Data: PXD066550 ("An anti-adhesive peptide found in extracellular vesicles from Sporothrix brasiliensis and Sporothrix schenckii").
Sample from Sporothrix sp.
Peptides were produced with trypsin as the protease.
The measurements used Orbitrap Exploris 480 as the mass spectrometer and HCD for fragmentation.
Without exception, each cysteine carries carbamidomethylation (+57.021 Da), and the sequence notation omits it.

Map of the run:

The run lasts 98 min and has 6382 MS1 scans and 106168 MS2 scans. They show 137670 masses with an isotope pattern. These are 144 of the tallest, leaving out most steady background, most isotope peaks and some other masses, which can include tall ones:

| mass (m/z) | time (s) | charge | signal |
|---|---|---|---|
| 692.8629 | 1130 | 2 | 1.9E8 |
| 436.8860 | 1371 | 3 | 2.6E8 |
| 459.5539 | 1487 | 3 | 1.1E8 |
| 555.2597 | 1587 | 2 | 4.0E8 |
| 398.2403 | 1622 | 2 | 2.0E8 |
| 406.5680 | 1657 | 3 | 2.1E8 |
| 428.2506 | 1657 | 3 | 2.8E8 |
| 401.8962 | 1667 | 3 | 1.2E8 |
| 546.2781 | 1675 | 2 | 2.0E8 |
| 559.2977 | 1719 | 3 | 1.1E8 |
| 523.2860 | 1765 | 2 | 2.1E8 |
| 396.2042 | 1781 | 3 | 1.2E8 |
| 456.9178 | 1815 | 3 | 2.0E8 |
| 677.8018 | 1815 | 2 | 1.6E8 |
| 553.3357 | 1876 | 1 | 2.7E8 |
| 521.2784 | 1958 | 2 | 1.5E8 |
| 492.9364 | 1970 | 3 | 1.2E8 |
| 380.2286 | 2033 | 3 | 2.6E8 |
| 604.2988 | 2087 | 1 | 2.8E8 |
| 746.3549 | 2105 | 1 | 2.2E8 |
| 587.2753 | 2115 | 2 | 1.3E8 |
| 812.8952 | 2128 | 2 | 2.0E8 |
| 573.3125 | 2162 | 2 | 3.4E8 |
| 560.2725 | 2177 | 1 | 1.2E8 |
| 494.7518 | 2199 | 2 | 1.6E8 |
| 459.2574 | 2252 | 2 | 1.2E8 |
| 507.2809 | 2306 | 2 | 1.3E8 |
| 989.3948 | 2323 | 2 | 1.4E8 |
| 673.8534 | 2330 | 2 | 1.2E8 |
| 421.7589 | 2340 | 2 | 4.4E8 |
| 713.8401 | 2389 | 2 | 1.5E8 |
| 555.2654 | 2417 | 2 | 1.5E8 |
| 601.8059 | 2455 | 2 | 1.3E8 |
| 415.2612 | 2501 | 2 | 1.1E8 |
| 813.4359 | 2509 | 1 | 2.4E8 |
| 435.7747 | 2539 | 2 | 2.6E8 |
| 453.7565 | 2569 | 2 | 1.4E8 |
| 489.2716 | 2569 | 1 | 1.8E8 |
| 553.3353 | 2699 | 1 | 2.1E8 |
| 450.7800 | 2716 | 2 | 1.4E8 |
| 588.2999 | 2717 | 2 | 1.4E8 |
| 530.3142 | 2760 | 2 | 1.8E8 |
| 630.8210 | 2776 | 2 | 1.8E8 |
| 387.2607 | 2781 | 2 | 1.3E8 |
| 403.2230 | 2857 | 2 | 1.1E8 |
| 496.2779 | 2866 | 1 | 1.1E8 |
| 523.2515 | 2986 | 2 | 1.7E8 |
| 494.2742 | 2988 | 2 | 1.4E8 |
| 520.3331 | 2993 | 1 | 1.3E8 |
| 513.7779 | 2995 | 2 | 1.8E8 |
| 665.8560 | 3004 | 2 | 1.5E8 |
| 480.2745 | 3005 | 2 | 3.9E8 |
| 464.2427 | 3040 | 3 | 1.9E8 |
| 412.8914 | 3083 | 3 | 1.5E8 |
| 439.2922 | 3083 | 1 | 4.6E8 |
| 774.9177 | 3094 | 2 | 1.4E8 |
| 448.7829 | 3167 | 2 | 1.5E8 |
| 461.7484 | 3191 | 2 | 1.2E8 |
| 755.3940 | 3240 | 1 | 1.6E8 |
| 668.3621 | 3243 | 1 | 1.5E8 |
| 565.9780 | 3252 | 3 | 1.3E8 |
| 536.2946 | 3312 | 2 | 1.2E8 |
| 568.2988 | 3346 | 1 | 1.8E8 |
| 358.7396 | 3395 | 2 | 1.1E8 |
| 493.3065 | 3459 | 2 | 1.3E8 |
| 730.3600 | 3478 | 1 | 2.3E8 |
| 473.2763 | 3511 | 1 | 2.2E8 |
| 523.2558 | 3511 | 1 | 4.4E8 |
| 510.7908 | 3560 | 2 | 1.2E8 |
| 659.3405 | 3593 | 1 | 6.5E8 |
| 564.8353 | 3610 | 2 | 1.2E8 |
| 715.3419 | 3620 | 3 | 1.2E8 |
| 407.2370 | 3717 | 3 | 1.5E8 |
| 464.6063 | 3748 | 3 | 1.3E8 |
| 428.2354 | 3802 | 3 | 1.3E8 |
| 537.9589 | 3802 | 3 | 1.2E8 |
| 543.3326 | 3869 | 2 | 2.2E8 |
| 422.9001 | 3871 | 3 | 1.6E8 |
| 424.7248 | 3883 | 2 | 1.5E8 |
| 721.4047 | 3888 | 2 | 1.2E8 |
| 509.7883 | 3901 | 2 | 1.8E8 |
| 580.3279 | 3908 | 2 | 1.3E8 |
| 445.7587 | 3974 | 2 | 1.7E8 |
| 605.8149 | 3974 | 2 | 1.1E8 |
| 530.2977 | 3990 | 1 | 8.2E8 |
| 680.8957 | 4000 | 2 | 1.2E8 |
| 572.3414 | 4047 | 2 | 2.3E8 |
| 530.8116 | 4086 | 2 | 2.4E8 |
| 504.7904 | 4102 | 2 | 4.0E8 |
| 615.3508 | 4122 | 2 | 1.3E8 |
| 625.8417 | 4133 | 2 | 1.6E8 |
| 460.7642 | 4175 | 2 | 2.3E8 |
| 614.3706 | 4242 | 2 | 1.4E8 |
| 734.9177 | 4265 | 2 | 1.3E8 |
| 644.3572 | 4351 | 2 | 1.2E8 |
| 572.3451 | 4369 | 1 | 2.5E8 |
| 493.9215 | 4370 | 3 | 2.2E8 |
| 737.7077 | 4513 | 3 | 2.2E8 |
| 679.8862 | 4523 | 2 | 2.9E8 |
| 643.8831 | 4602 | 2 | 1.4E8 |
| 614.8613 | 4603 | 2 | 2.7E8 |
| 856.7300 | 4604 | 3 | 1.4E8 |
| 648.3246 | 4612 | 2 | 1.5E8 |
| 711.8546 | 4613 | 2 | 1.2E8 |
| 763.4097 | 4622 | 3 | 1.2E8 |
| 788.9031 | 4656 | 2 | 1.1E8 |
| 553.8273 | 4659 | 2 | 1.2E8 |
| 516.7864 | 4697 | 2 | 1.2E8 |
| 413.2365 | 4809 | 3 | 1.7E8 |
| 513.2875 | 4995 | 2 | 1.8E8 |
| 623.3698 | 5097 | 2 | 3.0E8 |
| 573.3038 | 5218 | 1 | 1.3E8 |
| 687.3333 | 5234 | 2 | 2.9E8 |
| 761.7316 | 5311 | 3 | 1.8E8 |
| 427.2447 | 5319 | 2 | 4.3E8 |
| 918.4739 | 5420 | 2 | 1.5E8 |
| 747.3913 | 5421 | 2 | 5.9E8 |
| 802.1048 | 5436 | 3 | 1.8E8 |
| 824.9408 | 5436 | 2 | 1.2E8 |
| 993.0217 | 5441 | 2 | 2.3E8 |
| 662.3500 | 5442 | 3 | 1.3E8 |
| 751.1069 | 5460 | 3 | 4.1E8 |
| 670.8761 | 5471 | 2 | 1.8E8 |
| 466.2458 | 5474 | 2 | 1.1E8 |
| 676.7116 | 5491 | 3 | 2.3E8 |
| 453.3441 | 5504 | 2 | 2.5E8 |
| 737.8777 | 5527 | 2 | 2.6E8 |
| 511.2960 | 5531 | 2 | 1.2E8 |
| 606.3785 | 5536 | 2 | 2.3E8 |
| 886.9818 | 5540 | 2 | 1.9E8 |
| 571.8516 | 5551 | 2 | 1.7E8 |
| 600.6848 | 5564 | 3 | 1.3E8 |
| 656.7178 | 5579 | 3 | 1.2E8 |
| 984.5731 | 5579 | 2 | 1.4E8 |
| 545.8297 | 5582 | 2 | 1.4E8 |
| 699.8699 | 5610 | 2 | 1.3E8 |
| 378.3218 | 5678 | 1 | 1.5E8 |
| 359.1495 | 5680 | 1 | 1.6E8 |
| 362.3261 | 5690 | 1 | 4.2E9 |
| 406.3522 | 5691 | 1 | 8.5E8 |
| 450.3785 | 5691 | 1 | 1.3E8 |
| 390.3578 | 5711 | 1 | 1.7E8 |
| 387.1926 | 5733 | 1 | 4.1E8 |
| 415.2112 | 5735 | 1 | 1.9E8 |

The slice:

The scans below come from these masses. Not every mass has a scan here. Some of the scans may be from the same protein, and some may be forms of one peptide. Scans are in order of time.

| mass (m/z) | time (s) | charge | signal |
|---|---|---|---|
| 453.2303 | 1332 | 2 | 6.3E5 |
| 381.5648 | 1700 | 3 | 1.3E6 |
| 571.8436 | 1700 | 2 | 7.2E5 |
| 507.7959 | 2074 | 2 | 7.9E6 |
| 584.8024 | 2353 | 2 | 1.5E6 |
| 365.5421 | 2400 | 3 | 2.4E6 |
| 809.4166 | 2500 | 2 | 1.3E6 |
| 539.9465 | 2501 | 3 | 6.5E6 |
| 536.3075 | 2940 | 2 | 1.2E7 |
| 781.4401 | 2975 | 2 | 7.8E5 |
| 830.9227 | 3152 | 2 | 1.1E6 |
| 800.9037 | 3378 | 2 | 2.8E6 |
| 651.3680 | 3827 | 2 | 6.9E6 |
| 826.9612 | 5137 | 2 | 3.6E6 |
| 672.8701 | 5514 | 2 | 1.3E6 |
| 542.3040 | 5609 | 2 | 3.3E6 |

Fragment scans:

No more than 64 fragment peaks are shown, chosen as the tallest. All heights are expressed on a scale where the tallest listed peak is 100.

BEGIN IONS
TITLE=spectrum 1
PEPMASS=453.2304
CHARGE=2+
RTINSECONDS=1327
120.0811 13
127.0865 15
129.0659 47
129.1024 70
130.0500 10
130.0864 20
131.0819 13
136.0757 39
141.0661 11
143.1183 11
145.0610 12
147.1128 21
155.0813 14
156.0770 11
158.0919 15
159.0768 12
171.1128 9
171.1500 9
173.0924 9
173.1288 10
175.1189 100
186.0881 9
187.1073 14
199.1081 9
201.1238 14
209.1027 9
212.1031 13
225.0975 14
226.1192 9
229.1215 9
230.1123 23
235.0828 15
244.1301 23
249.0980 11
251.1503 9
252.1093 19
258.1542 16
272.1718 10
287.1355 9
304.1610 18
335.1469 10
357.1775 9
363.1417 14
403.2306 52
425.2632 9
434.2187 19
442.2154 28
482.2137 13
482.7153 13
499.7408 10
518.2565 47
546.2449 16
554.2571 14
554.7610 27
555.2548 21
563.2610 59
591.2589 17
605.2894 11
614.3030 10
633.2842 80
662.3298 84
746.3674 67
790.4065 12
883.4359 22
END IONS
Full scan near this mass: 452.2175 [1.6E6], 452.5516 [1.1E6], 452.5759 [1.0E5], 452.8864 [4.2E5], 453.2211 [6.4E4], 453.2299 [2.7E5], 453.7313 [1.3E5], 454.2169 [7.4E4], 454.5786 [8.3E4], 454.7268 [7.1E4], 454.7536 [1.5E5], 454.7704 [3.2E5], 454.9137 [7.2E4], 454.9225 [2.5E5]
Explained peaks: 175.1189: y1, 434.2187: y3, 563.2610: y4, 662.3298: y5, 145.0610: b2, 244.1301: b3, 158.0919: y1-NH3, 226.1192: b3-H2O
Rank 1: SGVVECVR
How sure: very likely
Protein: Methionyl aminopeptidase (SEUCBS140593_007609, A0ABP0CEL4, Sporothrix eucalyptigena)

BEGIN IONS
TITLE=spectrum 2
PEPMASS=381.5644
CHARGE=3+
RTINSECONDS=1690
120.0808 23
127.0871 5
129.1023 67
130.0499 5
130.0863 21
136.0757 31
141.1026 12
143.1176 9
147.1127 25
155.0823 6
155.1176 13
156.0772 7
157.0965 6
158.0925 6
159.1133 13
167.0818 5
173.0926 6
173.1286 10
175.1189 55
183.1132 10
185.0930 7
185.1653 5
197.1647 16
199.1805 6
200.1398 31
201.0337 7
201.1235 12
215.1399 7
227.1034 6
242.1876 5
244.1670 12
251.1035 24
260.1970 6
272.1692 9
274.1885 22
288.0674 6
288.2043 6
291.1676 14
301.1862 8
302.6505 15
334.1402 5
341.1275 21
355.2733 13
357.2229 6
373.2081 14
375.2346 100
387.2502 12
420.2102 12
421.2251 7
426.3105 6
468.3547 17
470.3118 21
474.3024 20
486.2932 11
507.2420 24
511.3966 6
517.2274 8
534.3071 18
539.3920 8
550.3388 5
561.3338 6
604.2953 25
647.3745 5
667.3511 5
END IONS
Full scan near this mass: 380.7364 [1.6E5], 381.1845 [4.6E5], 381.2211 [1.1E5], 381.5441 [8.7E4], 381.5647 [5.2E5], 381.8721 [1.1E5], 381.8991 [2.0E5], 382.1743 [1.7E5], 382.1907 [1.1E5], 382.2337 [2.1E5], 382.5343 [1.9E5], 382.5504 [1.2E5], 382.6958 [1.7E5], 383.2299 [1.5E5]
Explained peaks: 147.1127: y1, 291.1676: y3, 420.2102: y4, 507.2420: y5, 604.2953: y6, 302.6505: y6^2, 242.1876: b2, 355.2733: b3, 468.3547: b4, 539.3920: b5, 129.1023: y1-H2O, 130.0863: y1-NH3, 511.3966: a5
Rank 1: KIILAPSEGSK
How sure: near certain
Protein: Methionyl aminopeptidase (SEUCBS140593_007609, A0ABP0CEL4, Sporothrix eucalyptigena)

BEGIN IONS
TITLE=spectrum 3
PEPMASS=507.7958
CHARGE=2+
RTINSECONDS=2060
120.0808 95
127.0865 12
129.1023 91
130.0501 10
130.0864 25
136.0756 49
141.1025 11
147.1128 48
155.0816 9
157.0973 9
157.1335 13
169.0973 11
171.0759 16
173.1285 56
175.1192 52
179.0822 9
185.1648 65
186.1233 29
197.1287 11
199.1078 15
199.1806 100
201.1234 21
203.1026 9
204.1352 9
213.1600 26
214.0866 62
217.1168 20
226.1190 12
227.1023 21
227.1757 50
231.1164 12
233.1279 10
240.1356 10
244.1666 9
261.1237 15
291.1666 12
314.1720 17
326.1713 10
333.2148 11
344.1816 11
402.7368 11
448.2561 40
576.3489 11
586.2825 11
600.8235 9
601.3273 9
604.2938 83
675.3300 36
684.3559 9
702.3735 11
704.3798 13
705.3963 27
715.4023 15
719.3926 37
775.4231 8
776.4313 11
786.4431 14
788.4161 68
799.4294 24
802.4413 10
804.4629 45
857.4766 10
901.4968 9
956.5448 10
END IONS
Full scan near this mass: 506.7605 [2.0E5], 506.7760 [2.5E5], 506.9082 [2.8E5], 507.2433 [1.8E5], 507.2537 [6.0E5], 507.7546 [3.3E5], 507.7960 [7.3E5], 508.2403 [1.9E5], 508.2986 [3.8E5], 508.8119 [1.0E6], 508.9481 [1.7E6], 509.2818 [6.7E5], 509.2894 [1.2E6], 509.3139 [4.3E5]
Compared with scan 2, this peptide measures about 128.09 Da lighter. The peaks in common include scan 2's y1, y3 and y6. Moved by the same mass: scan 2's b3 to 227.1757 (b2 here).
Explained peaks: 147.1128: y1, 291.1666: y3, 604.2938: y6, 675.3300: y7, 788.4161: y8, 901.4968: y9, 227.1757: b2, 129.1023: y1-H2O, 130.0864: y1-NH3, 217.1168: y2-NH3, 586.2825: y6-H2O, 199.1806: a2
Rank 1: IILAPSEGSK
How sure: very likely
Protein: Methionyl aminopeptidase (SEUCBS140593_007609, A0ABP0CEL4, Sporothrix eucalyptigena)

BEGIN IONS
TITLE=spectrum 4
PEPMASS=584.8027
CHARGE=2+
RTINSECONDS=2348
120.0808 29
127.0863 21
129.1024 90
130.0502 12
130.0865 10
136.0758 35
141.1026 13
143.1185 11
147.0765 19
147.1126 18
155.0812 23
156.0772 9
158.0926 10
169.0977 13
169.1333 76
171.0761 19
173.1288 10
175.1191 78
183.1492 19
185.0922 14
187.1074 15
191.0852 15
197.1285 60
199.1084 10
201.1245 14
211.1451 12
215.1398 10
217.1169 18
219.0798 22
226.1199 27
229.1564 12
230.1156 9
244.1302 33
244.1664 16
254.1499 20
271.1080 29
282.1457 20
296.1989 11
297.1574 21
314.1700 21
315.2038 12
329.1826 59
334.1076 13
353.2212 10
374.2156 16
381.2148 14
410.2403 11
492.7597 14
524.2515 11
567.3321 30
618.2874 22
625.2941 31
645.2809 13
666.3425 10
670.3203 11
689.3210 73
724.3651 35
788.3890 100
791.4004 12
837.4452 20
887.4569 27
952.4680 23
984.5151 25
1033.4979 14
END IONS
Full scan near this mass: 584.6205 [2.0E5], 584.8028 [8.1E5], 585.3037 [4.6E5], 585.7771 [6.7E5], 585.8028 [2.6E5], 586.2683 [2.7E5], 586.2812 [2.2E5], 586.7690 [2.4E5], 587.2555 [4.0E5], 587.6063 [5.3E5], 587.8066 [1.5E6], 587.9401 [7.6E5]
Explained peaks: 175.1191: y1, 374.2156: y3, 618.2874: y5, 689.3210: y6, 788.3890: y7, 887.4569: y8, 984.5151: y9, 492.7597: y9^2, 185.0922: b2, 282.1457: b3, 381.2148: b4, 158.0926: y1-NH3, 254.1499: a3, 353.2212: a4, 296.1989: internal PVV
Rank 1: (+42.01)-AAPVVAEDQAR
How sure: near certain
Protein: a variant or close relative of Vacuolar protein sorting-associated protein 35 (vps35, A0ABP0CJ89, Sporothrix eucalyptigena)

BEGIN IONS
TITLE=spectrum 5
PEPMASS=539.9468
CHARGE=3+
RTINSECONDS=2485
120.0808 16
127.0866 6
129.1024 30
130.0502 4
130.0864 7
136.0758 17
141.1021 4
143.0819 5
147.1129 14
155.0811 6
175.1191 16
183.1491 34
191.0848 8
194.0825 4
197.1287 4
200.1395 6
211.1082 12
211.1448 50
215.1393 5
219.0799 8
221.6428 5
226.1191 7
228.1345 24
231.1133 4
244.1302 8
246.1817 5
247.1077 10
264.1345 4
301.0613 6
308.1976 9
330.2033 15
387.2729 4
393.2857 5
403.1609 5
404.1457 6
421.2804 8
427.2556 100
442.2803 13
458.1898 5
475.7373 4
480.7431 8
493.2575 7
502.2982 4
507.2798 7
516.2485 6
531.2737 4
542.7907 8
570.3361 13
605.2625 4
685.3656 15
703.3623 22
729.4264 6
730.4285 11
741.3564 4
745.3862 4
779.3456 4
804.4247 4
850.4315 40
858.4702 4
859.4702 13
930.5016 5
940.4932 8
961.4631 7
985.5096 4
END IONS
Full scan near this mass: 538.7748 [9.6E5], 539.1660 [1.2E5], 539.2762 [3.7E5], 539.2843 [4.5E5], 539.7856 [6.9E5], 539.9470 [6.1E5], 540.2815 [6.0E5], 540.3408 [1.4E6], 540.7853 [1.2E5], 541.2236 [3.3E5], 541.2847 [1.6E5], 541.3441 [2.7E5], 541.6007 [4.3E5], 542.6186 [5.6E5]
Explained peaks: 175.1191: y1, 442.2803: y4, 221.6428: y4^2, 570.3361: y6, 685.3656: y7, 985.5096: y10, 493.2575: y10^2, 542.7907: y11^2, 745.3862: y14^2, 403.1609: b3-H2O, 404.1457: b3-NH3, 516.2485: b4-H2O, 264.1345: a2, 136.0758: immonium Y
Rank 1: QYELVGDKDGAPVAR
How sure: near certain
Protein: Methionyl aminopeptidase (SEUCBS140593_007609, A0ABP0CEL4, Sporothrix eucalyptigena)

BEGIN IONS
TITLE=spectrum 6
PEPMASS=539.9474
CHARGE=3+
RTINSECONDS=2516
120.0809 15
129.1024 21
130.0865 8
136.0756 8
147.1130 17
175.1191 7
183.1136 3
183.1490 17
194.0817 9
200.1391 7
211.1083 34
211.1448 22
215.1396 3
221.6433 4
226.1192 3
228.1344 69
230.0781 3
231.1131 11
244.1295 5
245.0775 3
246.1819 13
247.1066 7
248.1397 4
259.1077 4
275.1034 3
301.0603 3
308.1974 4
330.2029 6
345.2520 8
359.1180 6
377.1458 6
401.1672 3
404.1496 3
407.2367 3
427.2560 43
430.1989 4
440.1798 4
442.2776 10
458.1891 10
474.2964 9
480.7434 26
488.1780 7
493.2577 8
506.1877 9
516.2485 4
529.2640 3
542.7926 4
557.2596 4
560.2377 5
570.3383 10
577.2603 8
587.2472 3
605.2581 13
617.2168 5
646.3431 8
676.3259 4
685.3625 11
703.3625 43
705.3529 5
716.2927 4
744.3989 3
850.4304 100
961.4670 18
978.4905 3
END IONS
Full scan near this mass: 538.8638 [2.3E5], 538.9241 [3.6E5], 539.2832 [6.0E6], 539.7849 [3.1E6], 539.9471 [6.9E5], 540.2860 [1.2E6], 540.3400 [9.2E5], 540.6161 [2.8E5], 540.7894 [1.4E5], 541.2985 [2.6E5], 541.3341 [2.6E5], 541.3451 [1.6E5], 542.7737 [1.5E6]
The same precursor as scan 5. The peaks in common include that scan's y1, y4, y4^2, y6, y7, y10^2 and y11^2.
Explained peaks: 175.1191: y1, 442.2776: y4, 221.6433: y4^2, 570.3383: y6, 685.3625: y7, 407.2367: y8^2, 493.2577: y10^2, 542.7926: y11^2, 275.1034: b2-NH3, 404.1496: b3-NH3, 516.2485: b4-H2O, 136.0756: immonium Y
Rank 1: QYELVGDKDGAPVAR
How sure: very likely
Protein: Methionyl aminopeptidase (SEUCBS140593_007609, A0ABP0CEL4, Sporothrix eucalyptigena)

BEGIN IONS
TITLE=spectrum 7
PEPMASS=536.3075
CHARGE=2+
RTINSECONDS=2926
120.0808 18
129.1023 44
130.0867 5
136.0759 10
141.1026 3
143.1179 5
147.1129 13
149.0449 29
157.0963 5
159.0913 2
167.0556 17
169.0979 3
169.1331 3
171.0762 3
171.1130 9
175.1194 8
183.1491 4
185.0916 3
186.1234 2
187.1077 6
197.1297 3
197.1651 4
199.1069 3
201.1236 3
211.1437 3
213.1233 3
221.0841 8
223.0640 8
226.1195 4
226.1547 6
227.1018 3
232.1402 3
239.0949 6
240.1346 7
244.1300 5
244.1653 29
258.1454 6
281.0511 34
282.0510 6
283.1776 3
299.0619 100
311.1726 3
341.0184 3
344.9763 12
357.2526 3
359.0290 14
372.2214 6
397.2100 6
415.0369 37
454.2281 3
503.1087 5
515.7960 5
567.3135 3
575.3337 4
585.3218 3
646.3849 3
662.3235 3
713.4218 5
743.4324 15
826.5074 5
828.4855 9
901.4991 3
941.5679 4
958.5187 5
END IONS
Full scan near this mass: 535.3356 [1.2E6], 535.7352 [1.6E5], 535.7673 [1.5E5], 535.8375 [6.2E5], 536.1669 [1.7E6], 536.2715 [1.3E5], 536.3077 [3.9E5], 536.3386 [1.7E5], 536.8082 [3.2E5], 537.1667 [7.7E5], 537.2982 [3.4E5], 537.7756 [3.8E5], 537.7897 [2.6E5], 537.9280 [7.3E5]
Explained peaks: 147.1129: y1, 575.3337: y5, 646.3849: y6, 743.4324: y7, 372.2214: y7^2, 901.4991: y9, 958.5187: y10, 171.1130: b2, 258.1454: b3, 129.1023: y1-H2O, 130.0867: y1-NH3, 240.1346: b3-H2O, 311.1726: b4-H2O, 143.1179: a2
Rank 1: LGSAPALDLSK
How sure: very likely
Protein: Methionyl aminopeptidase (SEUCBS140593_007609, A0ABP0CEL4, Sporothrix eucalyptigena)

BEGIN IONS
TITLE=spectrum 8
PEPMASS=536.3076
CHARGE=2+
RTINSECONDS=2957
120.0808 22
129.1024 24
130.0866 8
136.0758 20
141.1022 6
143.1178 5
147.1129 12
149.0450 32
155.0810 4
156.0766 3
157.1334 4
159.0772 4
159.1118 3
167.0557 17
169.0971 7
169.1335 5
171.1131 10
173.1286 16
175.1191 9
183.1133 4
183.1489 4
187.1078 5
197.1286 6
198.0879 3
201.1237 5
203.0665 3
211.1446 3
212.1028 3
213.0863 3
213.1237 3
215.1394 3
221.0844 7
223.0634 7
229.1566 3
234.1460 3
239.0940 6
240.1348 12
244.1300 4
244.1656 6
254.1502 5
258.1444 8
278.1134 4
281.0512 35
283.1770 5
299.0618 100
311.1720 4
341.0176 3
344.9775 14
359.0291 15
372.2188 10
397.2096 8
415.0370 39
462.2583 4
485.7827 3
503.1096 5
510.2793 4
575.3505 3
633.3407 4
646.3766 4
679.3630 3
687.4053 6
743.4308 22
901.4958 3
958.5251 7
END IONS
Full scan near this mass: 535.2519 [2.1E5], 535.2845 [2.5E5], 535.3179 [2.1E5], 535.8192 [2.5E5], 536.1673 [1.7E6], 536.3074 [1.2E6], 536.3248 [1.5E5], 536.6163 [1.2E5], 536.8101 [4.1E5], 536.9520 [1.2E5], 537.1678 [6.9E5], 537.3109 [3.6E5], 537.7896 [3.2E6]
Same precursor as scan 7. Shared peaks include scan 7's b2, b3, y1, y6, y7, y7^2, y9 and y10.
Explained peaks: 147.1129: y1, 234.1460: y2, 462.2583: y4, 575.3505: y5, 646.3766: y6, 743.4308: y7, 372.2188: y7^2, 901.4958: y9, 958.5251: y10, 171.1131: b2, 258.1444: b3, 129.1024: y1-H2O, 130.0866: y1-NH3, 240.1348: b3-H2O, 311.1720: b4-H2O, 143.1178: a2
Rank 1: LGSAPALDLSK
How sure: near certain
Protein: Methionyl aminopeptidase (SEUCBS140593_007609, A0ABP0CEL4, Sporothrix eucalyptigena)

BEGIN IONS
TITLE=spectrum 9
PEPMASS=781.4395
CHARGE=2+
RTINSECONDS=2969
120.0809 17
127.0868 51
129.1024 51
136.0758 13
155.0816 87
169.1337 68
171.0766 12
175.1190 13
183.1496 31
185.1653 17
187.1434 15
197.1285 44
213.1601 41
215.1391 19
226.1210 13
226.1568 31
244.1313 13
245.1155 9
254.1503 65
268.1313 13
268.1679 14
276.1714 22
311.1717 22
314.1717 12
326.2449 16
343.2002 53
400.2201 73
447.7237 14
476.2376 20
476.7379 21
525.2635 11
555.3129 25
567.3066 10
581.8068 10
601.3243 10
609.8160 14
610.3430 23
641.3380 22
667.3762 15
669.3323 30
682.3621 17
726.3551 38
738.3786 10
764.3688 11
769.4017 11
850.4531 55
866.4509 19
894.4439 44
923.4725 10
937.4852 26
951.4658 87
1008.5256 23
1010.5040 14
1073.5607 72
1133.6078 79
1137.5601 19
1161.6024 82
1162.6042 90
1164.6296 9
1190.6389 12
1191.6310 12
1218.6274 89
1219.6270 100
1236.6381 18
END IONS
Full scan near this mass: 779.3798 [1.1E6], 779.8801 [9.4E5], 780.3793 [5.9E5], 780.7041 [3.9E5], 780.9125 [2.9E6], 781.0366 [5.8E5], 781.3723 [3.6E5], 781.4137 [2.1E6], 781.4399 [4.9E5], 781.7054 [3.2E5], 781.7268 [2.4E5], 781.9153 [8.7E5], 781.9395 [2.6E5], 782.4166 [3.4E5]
Explained peaks: 175.1190: y1, 682.3621: y6, 850.4531: y8, 937.4852: y9, 1008.5256: y10, 1137.5601: y11, 1236.6381: y12, 213.1601: b2, 326.2449: b3, 1218.6274: y12-H2O, 609.8160: y12-H2O^2, 185.1653: a2, 1219.6270: y12-H2O M+1
Rank 1: VLIVEASPAPQGPQR
How sure: near certain
Protein: Vacuolar protein sorting-associated protein 35 (vps35, A0ABP0CJ89, Sporothrix eucalyptigena)

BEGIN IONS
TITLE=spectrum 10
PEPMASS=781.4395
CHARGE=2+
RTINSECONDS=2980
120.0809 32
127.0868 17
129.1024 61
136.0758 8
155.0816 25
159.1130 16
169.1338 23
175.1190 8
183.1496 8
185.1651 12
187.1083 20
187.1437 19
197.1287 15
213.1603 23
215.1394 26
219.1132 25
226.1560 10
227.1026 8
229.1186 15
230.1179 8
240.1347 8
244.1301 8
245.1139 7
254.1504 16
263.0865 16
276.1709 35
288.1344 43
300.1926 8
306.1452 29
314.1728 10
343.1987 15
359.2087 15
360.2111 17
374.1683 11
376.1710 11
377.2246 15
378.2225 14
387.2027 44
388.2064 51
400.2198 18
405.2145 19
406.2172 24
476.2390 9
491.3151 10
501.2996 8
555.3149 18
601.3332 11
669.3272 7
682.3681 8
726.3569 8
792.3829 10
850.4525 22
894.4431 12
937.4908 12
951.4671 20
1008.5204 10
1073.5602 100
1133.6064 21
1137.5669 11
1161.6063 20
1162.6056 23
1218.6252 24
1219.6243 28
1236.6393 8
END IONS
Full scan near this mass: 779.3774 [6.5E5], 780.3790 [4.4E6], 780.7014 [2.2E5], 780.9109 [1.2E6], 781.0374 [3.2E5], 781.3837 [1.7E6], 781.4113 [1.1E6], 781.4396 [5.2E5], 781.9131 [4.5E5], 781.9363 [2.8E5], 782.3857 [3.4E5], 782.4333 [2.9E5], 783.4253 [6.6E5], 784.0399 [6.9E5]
The same precursor as scan 9 and at about the same time. The peaks in common include scan 9's b2, y1, y6, y8, y9, y10, y11 and y12.
Explained peaks: 175.1190: y1, 682.3681: y6, 850.4525: y8, 937.4908: y9, 1008.5204: y10, 1137.5669: y11, 1236.6393: y12, 213.1603: b2, 1218.6252: y12-H2O, 1219.6243: y12-NH3, 185.1651: a2
Rank 1: VLIVEASPAPQGPQR
How sure: very likely
Protein: Vacuolar protein sorting-associated protein 35 (vps35, A0ABP0CJ89, Sporothrix eucalyptigena)

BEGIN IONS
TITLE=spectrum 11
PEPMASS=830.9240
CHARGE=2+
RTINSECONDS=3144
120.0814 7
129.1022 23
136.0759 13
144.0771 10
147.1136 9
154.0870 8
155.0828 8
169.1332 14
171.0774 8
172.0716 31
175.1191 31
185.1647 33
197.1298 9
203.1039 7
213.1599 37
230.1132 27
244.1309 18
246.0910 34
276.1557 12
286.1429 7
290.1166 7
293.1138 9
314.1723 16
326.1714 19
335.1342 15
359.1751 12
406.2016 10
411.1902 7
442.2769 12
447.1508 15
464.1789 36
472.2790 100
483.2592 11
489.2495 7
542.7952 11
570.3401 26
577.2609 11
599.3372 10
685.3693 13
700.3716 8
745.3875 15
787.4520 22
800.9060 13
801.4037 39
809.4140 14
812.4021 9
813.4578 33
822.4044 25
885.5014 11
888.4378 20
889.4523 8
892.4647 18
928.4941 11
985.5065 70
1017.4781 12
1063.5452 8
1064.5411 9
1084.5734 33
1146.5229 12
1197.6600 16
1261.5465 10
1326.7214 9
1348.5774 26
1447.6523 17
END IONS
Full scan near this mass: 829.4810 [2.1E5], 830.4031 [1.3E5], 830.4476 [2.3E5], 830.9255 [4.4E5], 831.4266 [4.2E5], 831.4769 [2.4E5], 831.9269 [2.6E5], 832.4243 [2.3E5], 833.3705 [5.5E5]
Compared with scan 6, the neutral mass is about 43.01 Da heavier. Recurring here: that scan's y1, y4, y6, y7 and y11^2.
Explained peaks: 175.1191: y1, 442.2769: y4, 570.3401: y6, 685.3693: y7, 813.4578: y8, 928.4941: y9, 985.5065: y10, 1084.5734: y11, 542.7952: y11^2, 1197.6600: y12, 599.3372: y12^2, 1326.7214: y13, 745.3875: y14^2, 172.0716: b1, 335.1342: b2, 464.1789: b3, 577.2609: b4, 447.1508: b3-NH3, 144.0771: a1, 822.4044: precursor-NH3^2, 136.0759: immonium Y
Rank 1: (+43.01)-QYELVGDKDGAPVAR
How sure: very likely
Protein: Methionyl aminopeptidase (SEUCBS140593_007609, A0ABP0CEL4, Sporothrix eucalyptigena)

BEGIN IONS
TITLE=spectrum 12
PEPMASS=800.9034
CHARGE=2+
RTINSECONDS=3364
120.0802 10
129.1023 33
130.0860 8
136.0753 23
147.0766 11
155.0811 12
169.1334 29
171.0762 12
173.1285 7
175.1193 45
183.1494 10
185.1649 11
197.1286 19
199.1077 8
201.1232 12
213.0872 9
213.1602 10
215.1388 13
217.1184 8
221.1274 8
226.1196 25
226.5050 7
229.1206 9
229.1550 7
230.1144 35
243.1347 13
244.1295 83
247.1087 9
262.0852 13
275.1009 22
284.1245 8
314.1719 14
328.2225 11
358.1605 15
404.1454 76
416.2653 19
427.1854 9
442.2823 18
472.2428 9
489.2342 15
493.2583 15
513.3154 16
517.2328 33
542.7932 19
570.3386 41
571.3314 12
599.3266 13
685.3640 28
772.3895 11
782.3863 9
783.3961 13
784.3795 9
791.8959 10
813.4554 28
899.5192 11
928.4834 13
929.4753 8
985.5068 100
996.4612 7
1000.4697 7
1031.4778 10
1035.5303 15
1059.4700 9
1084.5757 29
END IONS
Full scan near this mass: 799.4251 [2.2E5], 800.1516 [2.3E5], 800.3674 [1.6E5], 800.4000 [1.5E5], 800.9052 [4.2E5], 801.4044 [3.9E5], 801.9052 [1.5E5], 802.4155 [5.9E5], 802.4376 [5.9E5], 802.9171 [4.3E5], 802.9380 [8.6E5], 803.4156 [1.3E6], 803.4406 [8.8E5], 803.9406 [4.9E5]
Against scan 5, the neutral mass is about 17.03 Da lighter. The peaks in common include that scan's y1, y4, y6, y7, y10, y10^2 and y11^2.
Explained peaks: 175.1193: y1, 442.2823: y4, 513.3154: y5, 570.3386: y6, 685.3640: y7, 813.4554: y8, 928.4834: y9, 985.5068: y10, 493.2583: y10^2, 1084.5757: y11, 542.7932: y11^2, 599.3266: y12^2, 275.1009: b2, 404.1454: b3, 517.2328: b4, 1031.4778: b9, 247.1087: a2, 489.2342: a4, 791.8959: precursor-H2O^2, 169.1334: internal PV-CO, 185.1649: internal LV-CO, 197.1286: internal PV, 213.1602: internal LV, 215.1388: internal EL-CO, 226.1196: internal GAP, 243.1347: internal EL, 244.1295: internal DK, 136.0753: immonium Y
Rank 1: (-17.03)-QYELVGDKDGAPVAR
How sure: near certain
Protein: Methionyl aminopeptidase (SEUCBS140593_007609, A0ABP0CEL4, Sporothrix eucalyptigena)

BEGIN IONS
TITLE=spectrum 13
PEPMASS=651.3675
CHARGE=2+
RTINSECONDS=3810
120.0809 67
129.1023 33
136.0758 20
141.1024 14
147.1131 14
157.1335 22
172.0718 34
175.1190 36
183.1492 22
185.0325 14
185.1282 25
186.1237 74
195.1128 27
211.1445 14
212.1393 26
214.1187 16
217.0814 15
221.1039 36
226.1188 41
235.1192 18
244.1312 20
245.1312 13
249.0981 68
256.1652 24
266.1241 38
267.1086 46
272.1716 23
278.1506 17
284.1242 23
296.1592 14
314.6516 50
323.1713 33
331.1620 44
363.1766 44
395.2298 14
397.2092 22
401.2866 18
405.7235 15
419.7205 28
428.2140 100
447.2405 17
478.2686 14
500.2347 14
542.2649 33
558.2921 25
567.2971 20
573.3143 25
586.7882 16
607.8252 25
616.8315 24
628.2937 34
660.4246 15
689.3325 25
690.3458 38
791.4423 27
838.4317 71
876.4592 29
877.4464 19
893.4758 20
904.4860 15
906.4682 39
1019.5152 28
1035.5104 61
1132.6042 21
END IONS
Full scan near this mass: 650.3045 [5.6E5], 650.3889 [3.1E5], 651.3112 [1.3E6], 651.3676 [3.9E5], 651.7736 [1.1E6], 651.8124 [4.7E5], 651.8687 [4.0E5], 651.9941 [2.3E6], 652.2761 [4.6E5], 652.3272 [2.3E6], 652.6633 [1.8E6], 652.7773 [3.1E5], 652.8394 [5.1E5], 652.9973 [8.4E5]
Explained peaks: 147.1131: y1, 876.4592: y9, 185.1282: b2, 256.1652: b3, 129.1023: y1-H2O, 157.1335: a2
Rank 1: ALAAVSALCVAGAK
How sure: very likely
Protein: a variant or close relative of Methionyl aminopeptidase (SEUCBS140593_007609, A0ABP0CEL4, Sporothrix eucalyptigena)

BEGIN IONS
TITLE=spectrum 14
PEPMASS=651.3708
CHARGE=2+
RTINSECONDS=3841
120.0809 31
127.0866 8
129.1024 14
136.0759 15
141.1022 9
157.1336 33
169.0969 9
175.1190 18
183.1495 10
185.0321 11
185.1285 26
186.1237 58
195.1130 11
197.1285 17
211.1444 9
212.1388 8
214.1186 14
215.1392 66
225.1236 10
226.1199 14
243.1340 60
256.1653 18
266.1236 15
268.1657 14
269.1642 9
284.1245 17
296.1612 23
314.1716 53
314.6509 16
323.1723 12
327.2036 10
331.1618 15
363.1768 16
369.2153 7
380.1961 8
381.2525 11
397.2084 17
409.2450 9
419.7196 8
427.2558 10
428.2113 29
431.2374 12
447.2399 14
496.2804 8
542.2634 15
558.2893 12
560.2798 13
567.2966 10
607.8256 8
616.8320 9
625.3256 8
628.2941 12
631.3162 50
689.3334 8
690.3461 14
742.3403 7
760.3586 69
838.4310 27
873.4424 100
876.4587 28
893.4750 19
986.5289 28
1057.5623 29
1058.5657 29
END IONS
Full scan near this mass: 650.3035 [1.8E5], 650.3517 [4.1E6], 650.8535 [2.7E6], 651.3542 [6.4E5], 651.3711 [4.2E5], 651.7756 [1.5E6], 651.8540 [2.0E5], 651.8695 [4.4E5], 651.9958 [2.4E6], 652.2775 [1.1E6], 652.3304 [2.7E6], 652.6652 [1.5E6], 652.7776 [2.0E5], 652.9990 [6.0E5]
Same precursor as scan 13. Shared peaks include that scan's b2, b3 and y9.
Explained peaks: 876.4587: y9, 185.1285: b2, 256.1653: b3, 327.2036: b4, 129.1024: y1-H2O, 157.1336: a2
Rank 1: ALAAVSALCVAGAK
How sure: very likely
Protein: a variant or close relative of Methionyl aminopeptidase (SEUCBS140593_007609, A0ABP0CEL4, Sporothrix eucalyptigena)
Probably co-isolated: ELALLEAEQQR, charge 2, m/z 650.35; its peaks: 175.1190: y1, 243.1340: b2, 314.1716: b3, 427.2558: b4, 431.2374: y3, 560.2798: y4, 631.3162: y5, 760.3586: y6, 873.4424: y7, 986.5289: y8, 1057.5623: y9

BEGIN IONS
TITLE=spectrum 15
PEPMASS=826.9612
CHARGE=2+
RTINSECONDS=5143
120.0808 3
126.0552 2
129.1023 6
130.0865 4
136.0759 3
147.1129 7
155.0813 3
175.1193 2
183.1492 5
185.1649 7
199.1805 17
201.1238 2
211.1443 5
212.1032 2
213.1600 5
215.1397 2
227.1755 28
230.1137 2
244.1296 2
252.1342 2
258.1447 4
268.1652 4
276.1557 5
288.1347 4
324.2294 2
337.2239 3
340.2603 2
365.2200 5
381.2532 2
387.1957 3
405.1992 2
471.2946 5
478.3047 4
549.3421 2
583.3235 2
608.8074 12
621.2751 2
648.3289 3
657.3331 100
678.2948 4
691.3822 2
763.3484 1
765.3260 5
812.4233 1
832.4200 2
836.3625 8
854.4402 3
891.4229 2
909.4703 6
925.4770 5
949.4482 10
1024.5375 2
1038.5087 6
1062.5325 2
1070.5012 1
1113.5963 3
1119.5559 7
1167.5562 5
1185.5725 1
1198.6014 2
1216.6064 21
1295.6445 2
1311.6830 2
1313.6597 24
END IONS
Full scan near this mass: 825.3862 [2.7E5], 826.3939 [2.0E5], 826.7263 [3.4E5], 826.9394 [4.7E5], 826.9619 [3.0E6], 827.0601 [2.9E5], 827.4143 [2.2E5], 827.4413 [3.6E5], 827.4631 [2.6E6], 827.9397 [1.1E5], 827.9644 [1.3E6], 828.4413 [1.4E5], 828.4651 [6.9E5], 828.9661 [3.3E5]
Explained peaks: -
Rank 1: no reliable match

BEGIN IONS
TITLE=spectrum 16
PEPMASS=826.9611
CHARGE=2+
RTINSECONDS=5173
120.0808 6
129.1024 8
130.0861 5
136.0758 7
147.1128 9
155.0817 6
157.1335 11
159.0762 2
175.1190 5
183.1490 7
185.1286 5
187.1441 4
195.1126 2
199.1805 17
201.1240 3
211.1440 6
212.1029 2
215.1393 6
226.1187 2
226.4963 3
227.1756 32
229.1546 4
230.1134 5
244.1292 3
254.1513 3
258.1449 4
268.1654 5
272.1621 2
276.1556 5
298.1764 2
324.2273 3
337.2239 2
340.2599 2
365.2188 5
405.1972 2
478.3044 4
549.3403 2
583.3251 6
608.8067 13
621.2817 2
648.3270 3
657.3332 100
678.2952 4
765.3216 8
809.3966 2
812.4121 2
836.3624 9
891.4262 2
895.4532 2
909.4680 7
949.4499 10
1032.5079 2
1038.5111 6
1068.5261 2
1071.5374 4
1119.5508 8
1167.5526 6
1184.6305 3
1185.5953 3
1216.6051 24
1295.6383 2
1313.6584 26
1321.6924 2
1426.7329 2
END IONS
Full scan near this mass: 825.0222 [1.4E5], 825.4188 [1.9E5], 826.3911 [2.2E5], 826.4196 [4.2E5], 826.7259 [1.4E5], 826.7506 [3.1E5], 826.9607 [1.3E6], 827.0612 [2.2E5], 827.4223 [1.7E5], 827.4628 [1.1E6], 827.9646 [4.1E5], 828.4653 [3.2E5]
Explained peaks: -
Rank 1: no confident match

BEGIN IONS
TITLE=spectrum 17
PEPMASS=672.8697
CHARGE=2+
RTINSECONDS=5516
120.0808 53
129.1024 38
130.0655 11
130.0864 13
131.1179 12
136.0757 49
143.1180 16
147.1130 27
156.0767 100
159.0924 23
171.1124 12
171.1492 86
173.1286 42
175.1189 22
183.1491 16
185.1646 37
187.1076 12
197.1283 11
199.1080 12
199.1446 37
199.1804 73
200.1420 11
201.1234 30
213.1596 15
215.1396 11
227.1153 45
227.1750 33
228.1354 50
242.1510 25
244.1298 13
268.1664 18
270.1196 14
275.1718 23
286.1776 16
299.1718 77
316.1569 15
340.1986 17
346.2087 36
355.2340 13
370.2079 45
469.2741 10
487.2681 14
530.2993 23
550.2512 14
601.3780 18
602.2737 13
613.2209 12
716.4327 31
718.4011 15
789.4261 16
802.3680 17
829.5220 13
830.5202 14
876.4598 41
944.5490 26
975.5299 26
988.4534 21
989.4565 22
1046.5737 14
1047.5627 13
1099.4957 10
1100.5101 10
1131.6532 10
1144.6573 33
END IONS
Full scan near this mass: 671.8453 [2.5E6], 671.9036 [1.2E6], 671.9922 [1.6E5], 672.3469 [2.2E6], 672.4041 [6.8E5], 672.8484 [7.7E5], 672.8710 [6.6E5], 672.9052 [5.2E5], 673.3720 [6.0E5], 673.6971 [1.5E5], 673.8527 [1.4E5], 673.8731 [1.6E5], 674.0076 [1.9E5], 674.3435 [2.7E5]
Against scan 14, the neutral mass is about 43.00 Da heavier. Shared peaks include that scan's y9. Shifted by that mass: that scan's b3 to 299.1718, b4 to 370.2079.
Explained peaks: 147.1130: y1, 275.1718: y3, 346.2087: y4, 718.4011: y7, 789.4261: y8, 876.4598: y9, 975.5299: y10, 1046.5737: y11, 228.1354: b2, 299.1718: b3, 370.2079: b4, 469.2741: b5, 129.1024: y1-H2O, 130.0864: y1-NH3, 201.1234: y2-NH3, 200.1420: a2, 242.1510: internal AAV, 355.2340: internal LAAV
Rank 1: (+43.01)-ALAAVSALCVAGAK
How sure: very likely
Protein: a variant or close relative of Methionyl aminopeptidase (SEUCBS140593_007609, A0ABP0CEL4, Sporothrix eucalyptigena)

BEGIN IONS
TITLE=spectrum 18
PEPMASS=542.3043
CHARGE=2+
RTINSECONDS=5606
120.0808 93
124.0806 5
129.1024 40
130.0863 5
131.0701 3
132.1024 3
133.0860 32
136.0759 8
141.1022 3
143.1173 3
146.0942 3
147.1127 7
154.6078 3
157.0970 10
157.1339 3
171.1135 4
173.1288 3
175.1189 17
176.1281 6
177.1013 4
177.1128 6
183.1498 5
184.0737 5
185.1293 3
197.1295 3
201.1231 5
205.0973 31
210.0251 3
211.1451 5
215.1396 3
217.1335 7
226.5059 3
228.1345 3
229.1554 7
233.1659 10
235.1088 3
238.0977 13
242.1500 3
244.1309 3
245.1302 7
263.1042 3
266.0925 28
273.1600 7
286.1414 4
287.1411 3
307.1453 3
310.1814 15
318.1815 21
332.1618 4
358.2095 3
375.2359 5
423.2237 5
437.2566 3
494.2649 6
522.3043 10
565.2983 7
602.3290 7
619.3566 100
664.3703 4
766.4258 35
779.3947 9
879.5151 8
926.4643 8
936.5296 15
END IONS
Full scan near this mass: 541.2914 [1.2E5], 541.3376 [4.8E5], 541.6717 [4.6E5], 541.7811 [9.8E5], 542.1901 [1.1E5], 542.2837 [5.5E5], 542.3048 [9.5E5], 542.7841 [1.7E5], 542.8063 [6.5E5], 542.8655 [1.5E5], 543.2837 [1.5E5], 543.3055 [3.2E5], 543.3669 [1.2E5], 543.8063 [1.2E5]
Explained peaks: 175.1189: y1, 375.2359: y3, 522.3043: y4, 619.3566: y5, 310.1814: y5^2, 766.4258: y6, 879.5151: y7, 936.5296: y8, 205.0973: b2, 318.1815: b3, 358.2095: y3-NH3, 602.3290: y5-NH3, 177.1013: a2, 143.1173: internal GL-CO, 171.1135: internal GL, 173.1288: internal SL-CO, 201.1231: internal SL, 217.1335: internal FP-CO, 235.1088: internal FS, 245.1302: internal FP, 332.1618: internal PFS, 120.0808: immonium F
Rank 1: FGLFPFSLR
How sure: near certain
Protein: Methionyl aminopeptidase (SEUCBS140593_007609, A0ABP0CEL4, Sporothrix eucalyptigena)

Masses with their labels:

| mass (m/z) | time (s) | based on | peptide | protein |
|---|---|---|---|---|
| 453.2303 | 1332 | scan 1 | SGVVECVR | Methionyl aminopeptidase (A0ABP0CEL4) |
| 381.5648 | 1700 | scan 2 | KIILAPSEGSK | Methionyl aminopeptidase (A0ABP0CEL4) |
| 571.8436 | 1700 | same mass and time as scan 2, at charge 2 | KIILAPSEGSK | Methionyl aminopeptidase (A0ABP0CEL4) |
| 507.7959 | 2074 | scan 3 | IILAPSEGSK | Methionyl aminopeptidase (A0ABP0CEL4) |
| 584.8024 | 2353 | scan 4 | (+42.01)-AAPVVAEDQAR | a variant or close relative of vps35 |
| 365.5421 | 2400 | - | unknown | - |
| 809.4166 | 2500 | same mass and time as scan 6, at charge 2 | QYELVGDKDGAPVAR | Methionyl aminopeptidase (A0ABP0CEL4) |
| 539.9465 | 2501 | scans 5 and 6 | QYELVGDKDGAPVAR | Methionyl aminopeptidase (A0ABP0CEL4) |
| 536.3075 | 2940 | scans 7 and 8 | LGSAPALDLSK | Methionyl aminopeptidase (A0ABP0CEL4) |
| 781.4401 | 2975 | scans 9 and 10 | VLIVEASPAPQGPQR | vps35 |
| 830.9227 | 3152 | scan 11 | (+43.01)-QYELVGDKDGAPVAR | Methionyl aminopeptidase (A0ABP0CEL4) |
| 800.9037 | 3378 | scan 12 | (-17.03)-QYELVGDKDGAPVAR | Methionyl aminopeptidase (A0ABP0CEL4) |
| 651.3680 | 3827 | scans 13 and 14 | ALAAVSALCVAGAK | a variant or close relative of Methionyl aminopeptidase (A0ABP0CEL4) |
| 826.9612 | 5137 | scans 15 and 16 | unknown | - |
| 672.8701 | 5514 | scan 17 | (+43.01)-ALAAVSALCVAGAK | a variant or close relative of Methionyl aminopeptidase (A0ABP0CEL4) |
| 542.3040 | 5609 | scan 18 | FGLFPFSLR | Methionyl aminopeptidase (A0ABP0CEL4) |

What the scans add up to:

- Scans 1, 2, 3, 5, 6, 7, 8, 11, 12, 13, 14, 17 and 18: 7 peptides of Methionyl aminopeptidase (SEUCBS140593_007609, A0ABP0CEL4, Sporothrix eucalyptigena) or of its close relatives.
- Scans 4, 9 and 10: 2 peptides of Vacuolar protein sorting-associated protein 35 (vps35, A0ABP0CJ89, Sporothrix eucalyptigena) or of its close relatives.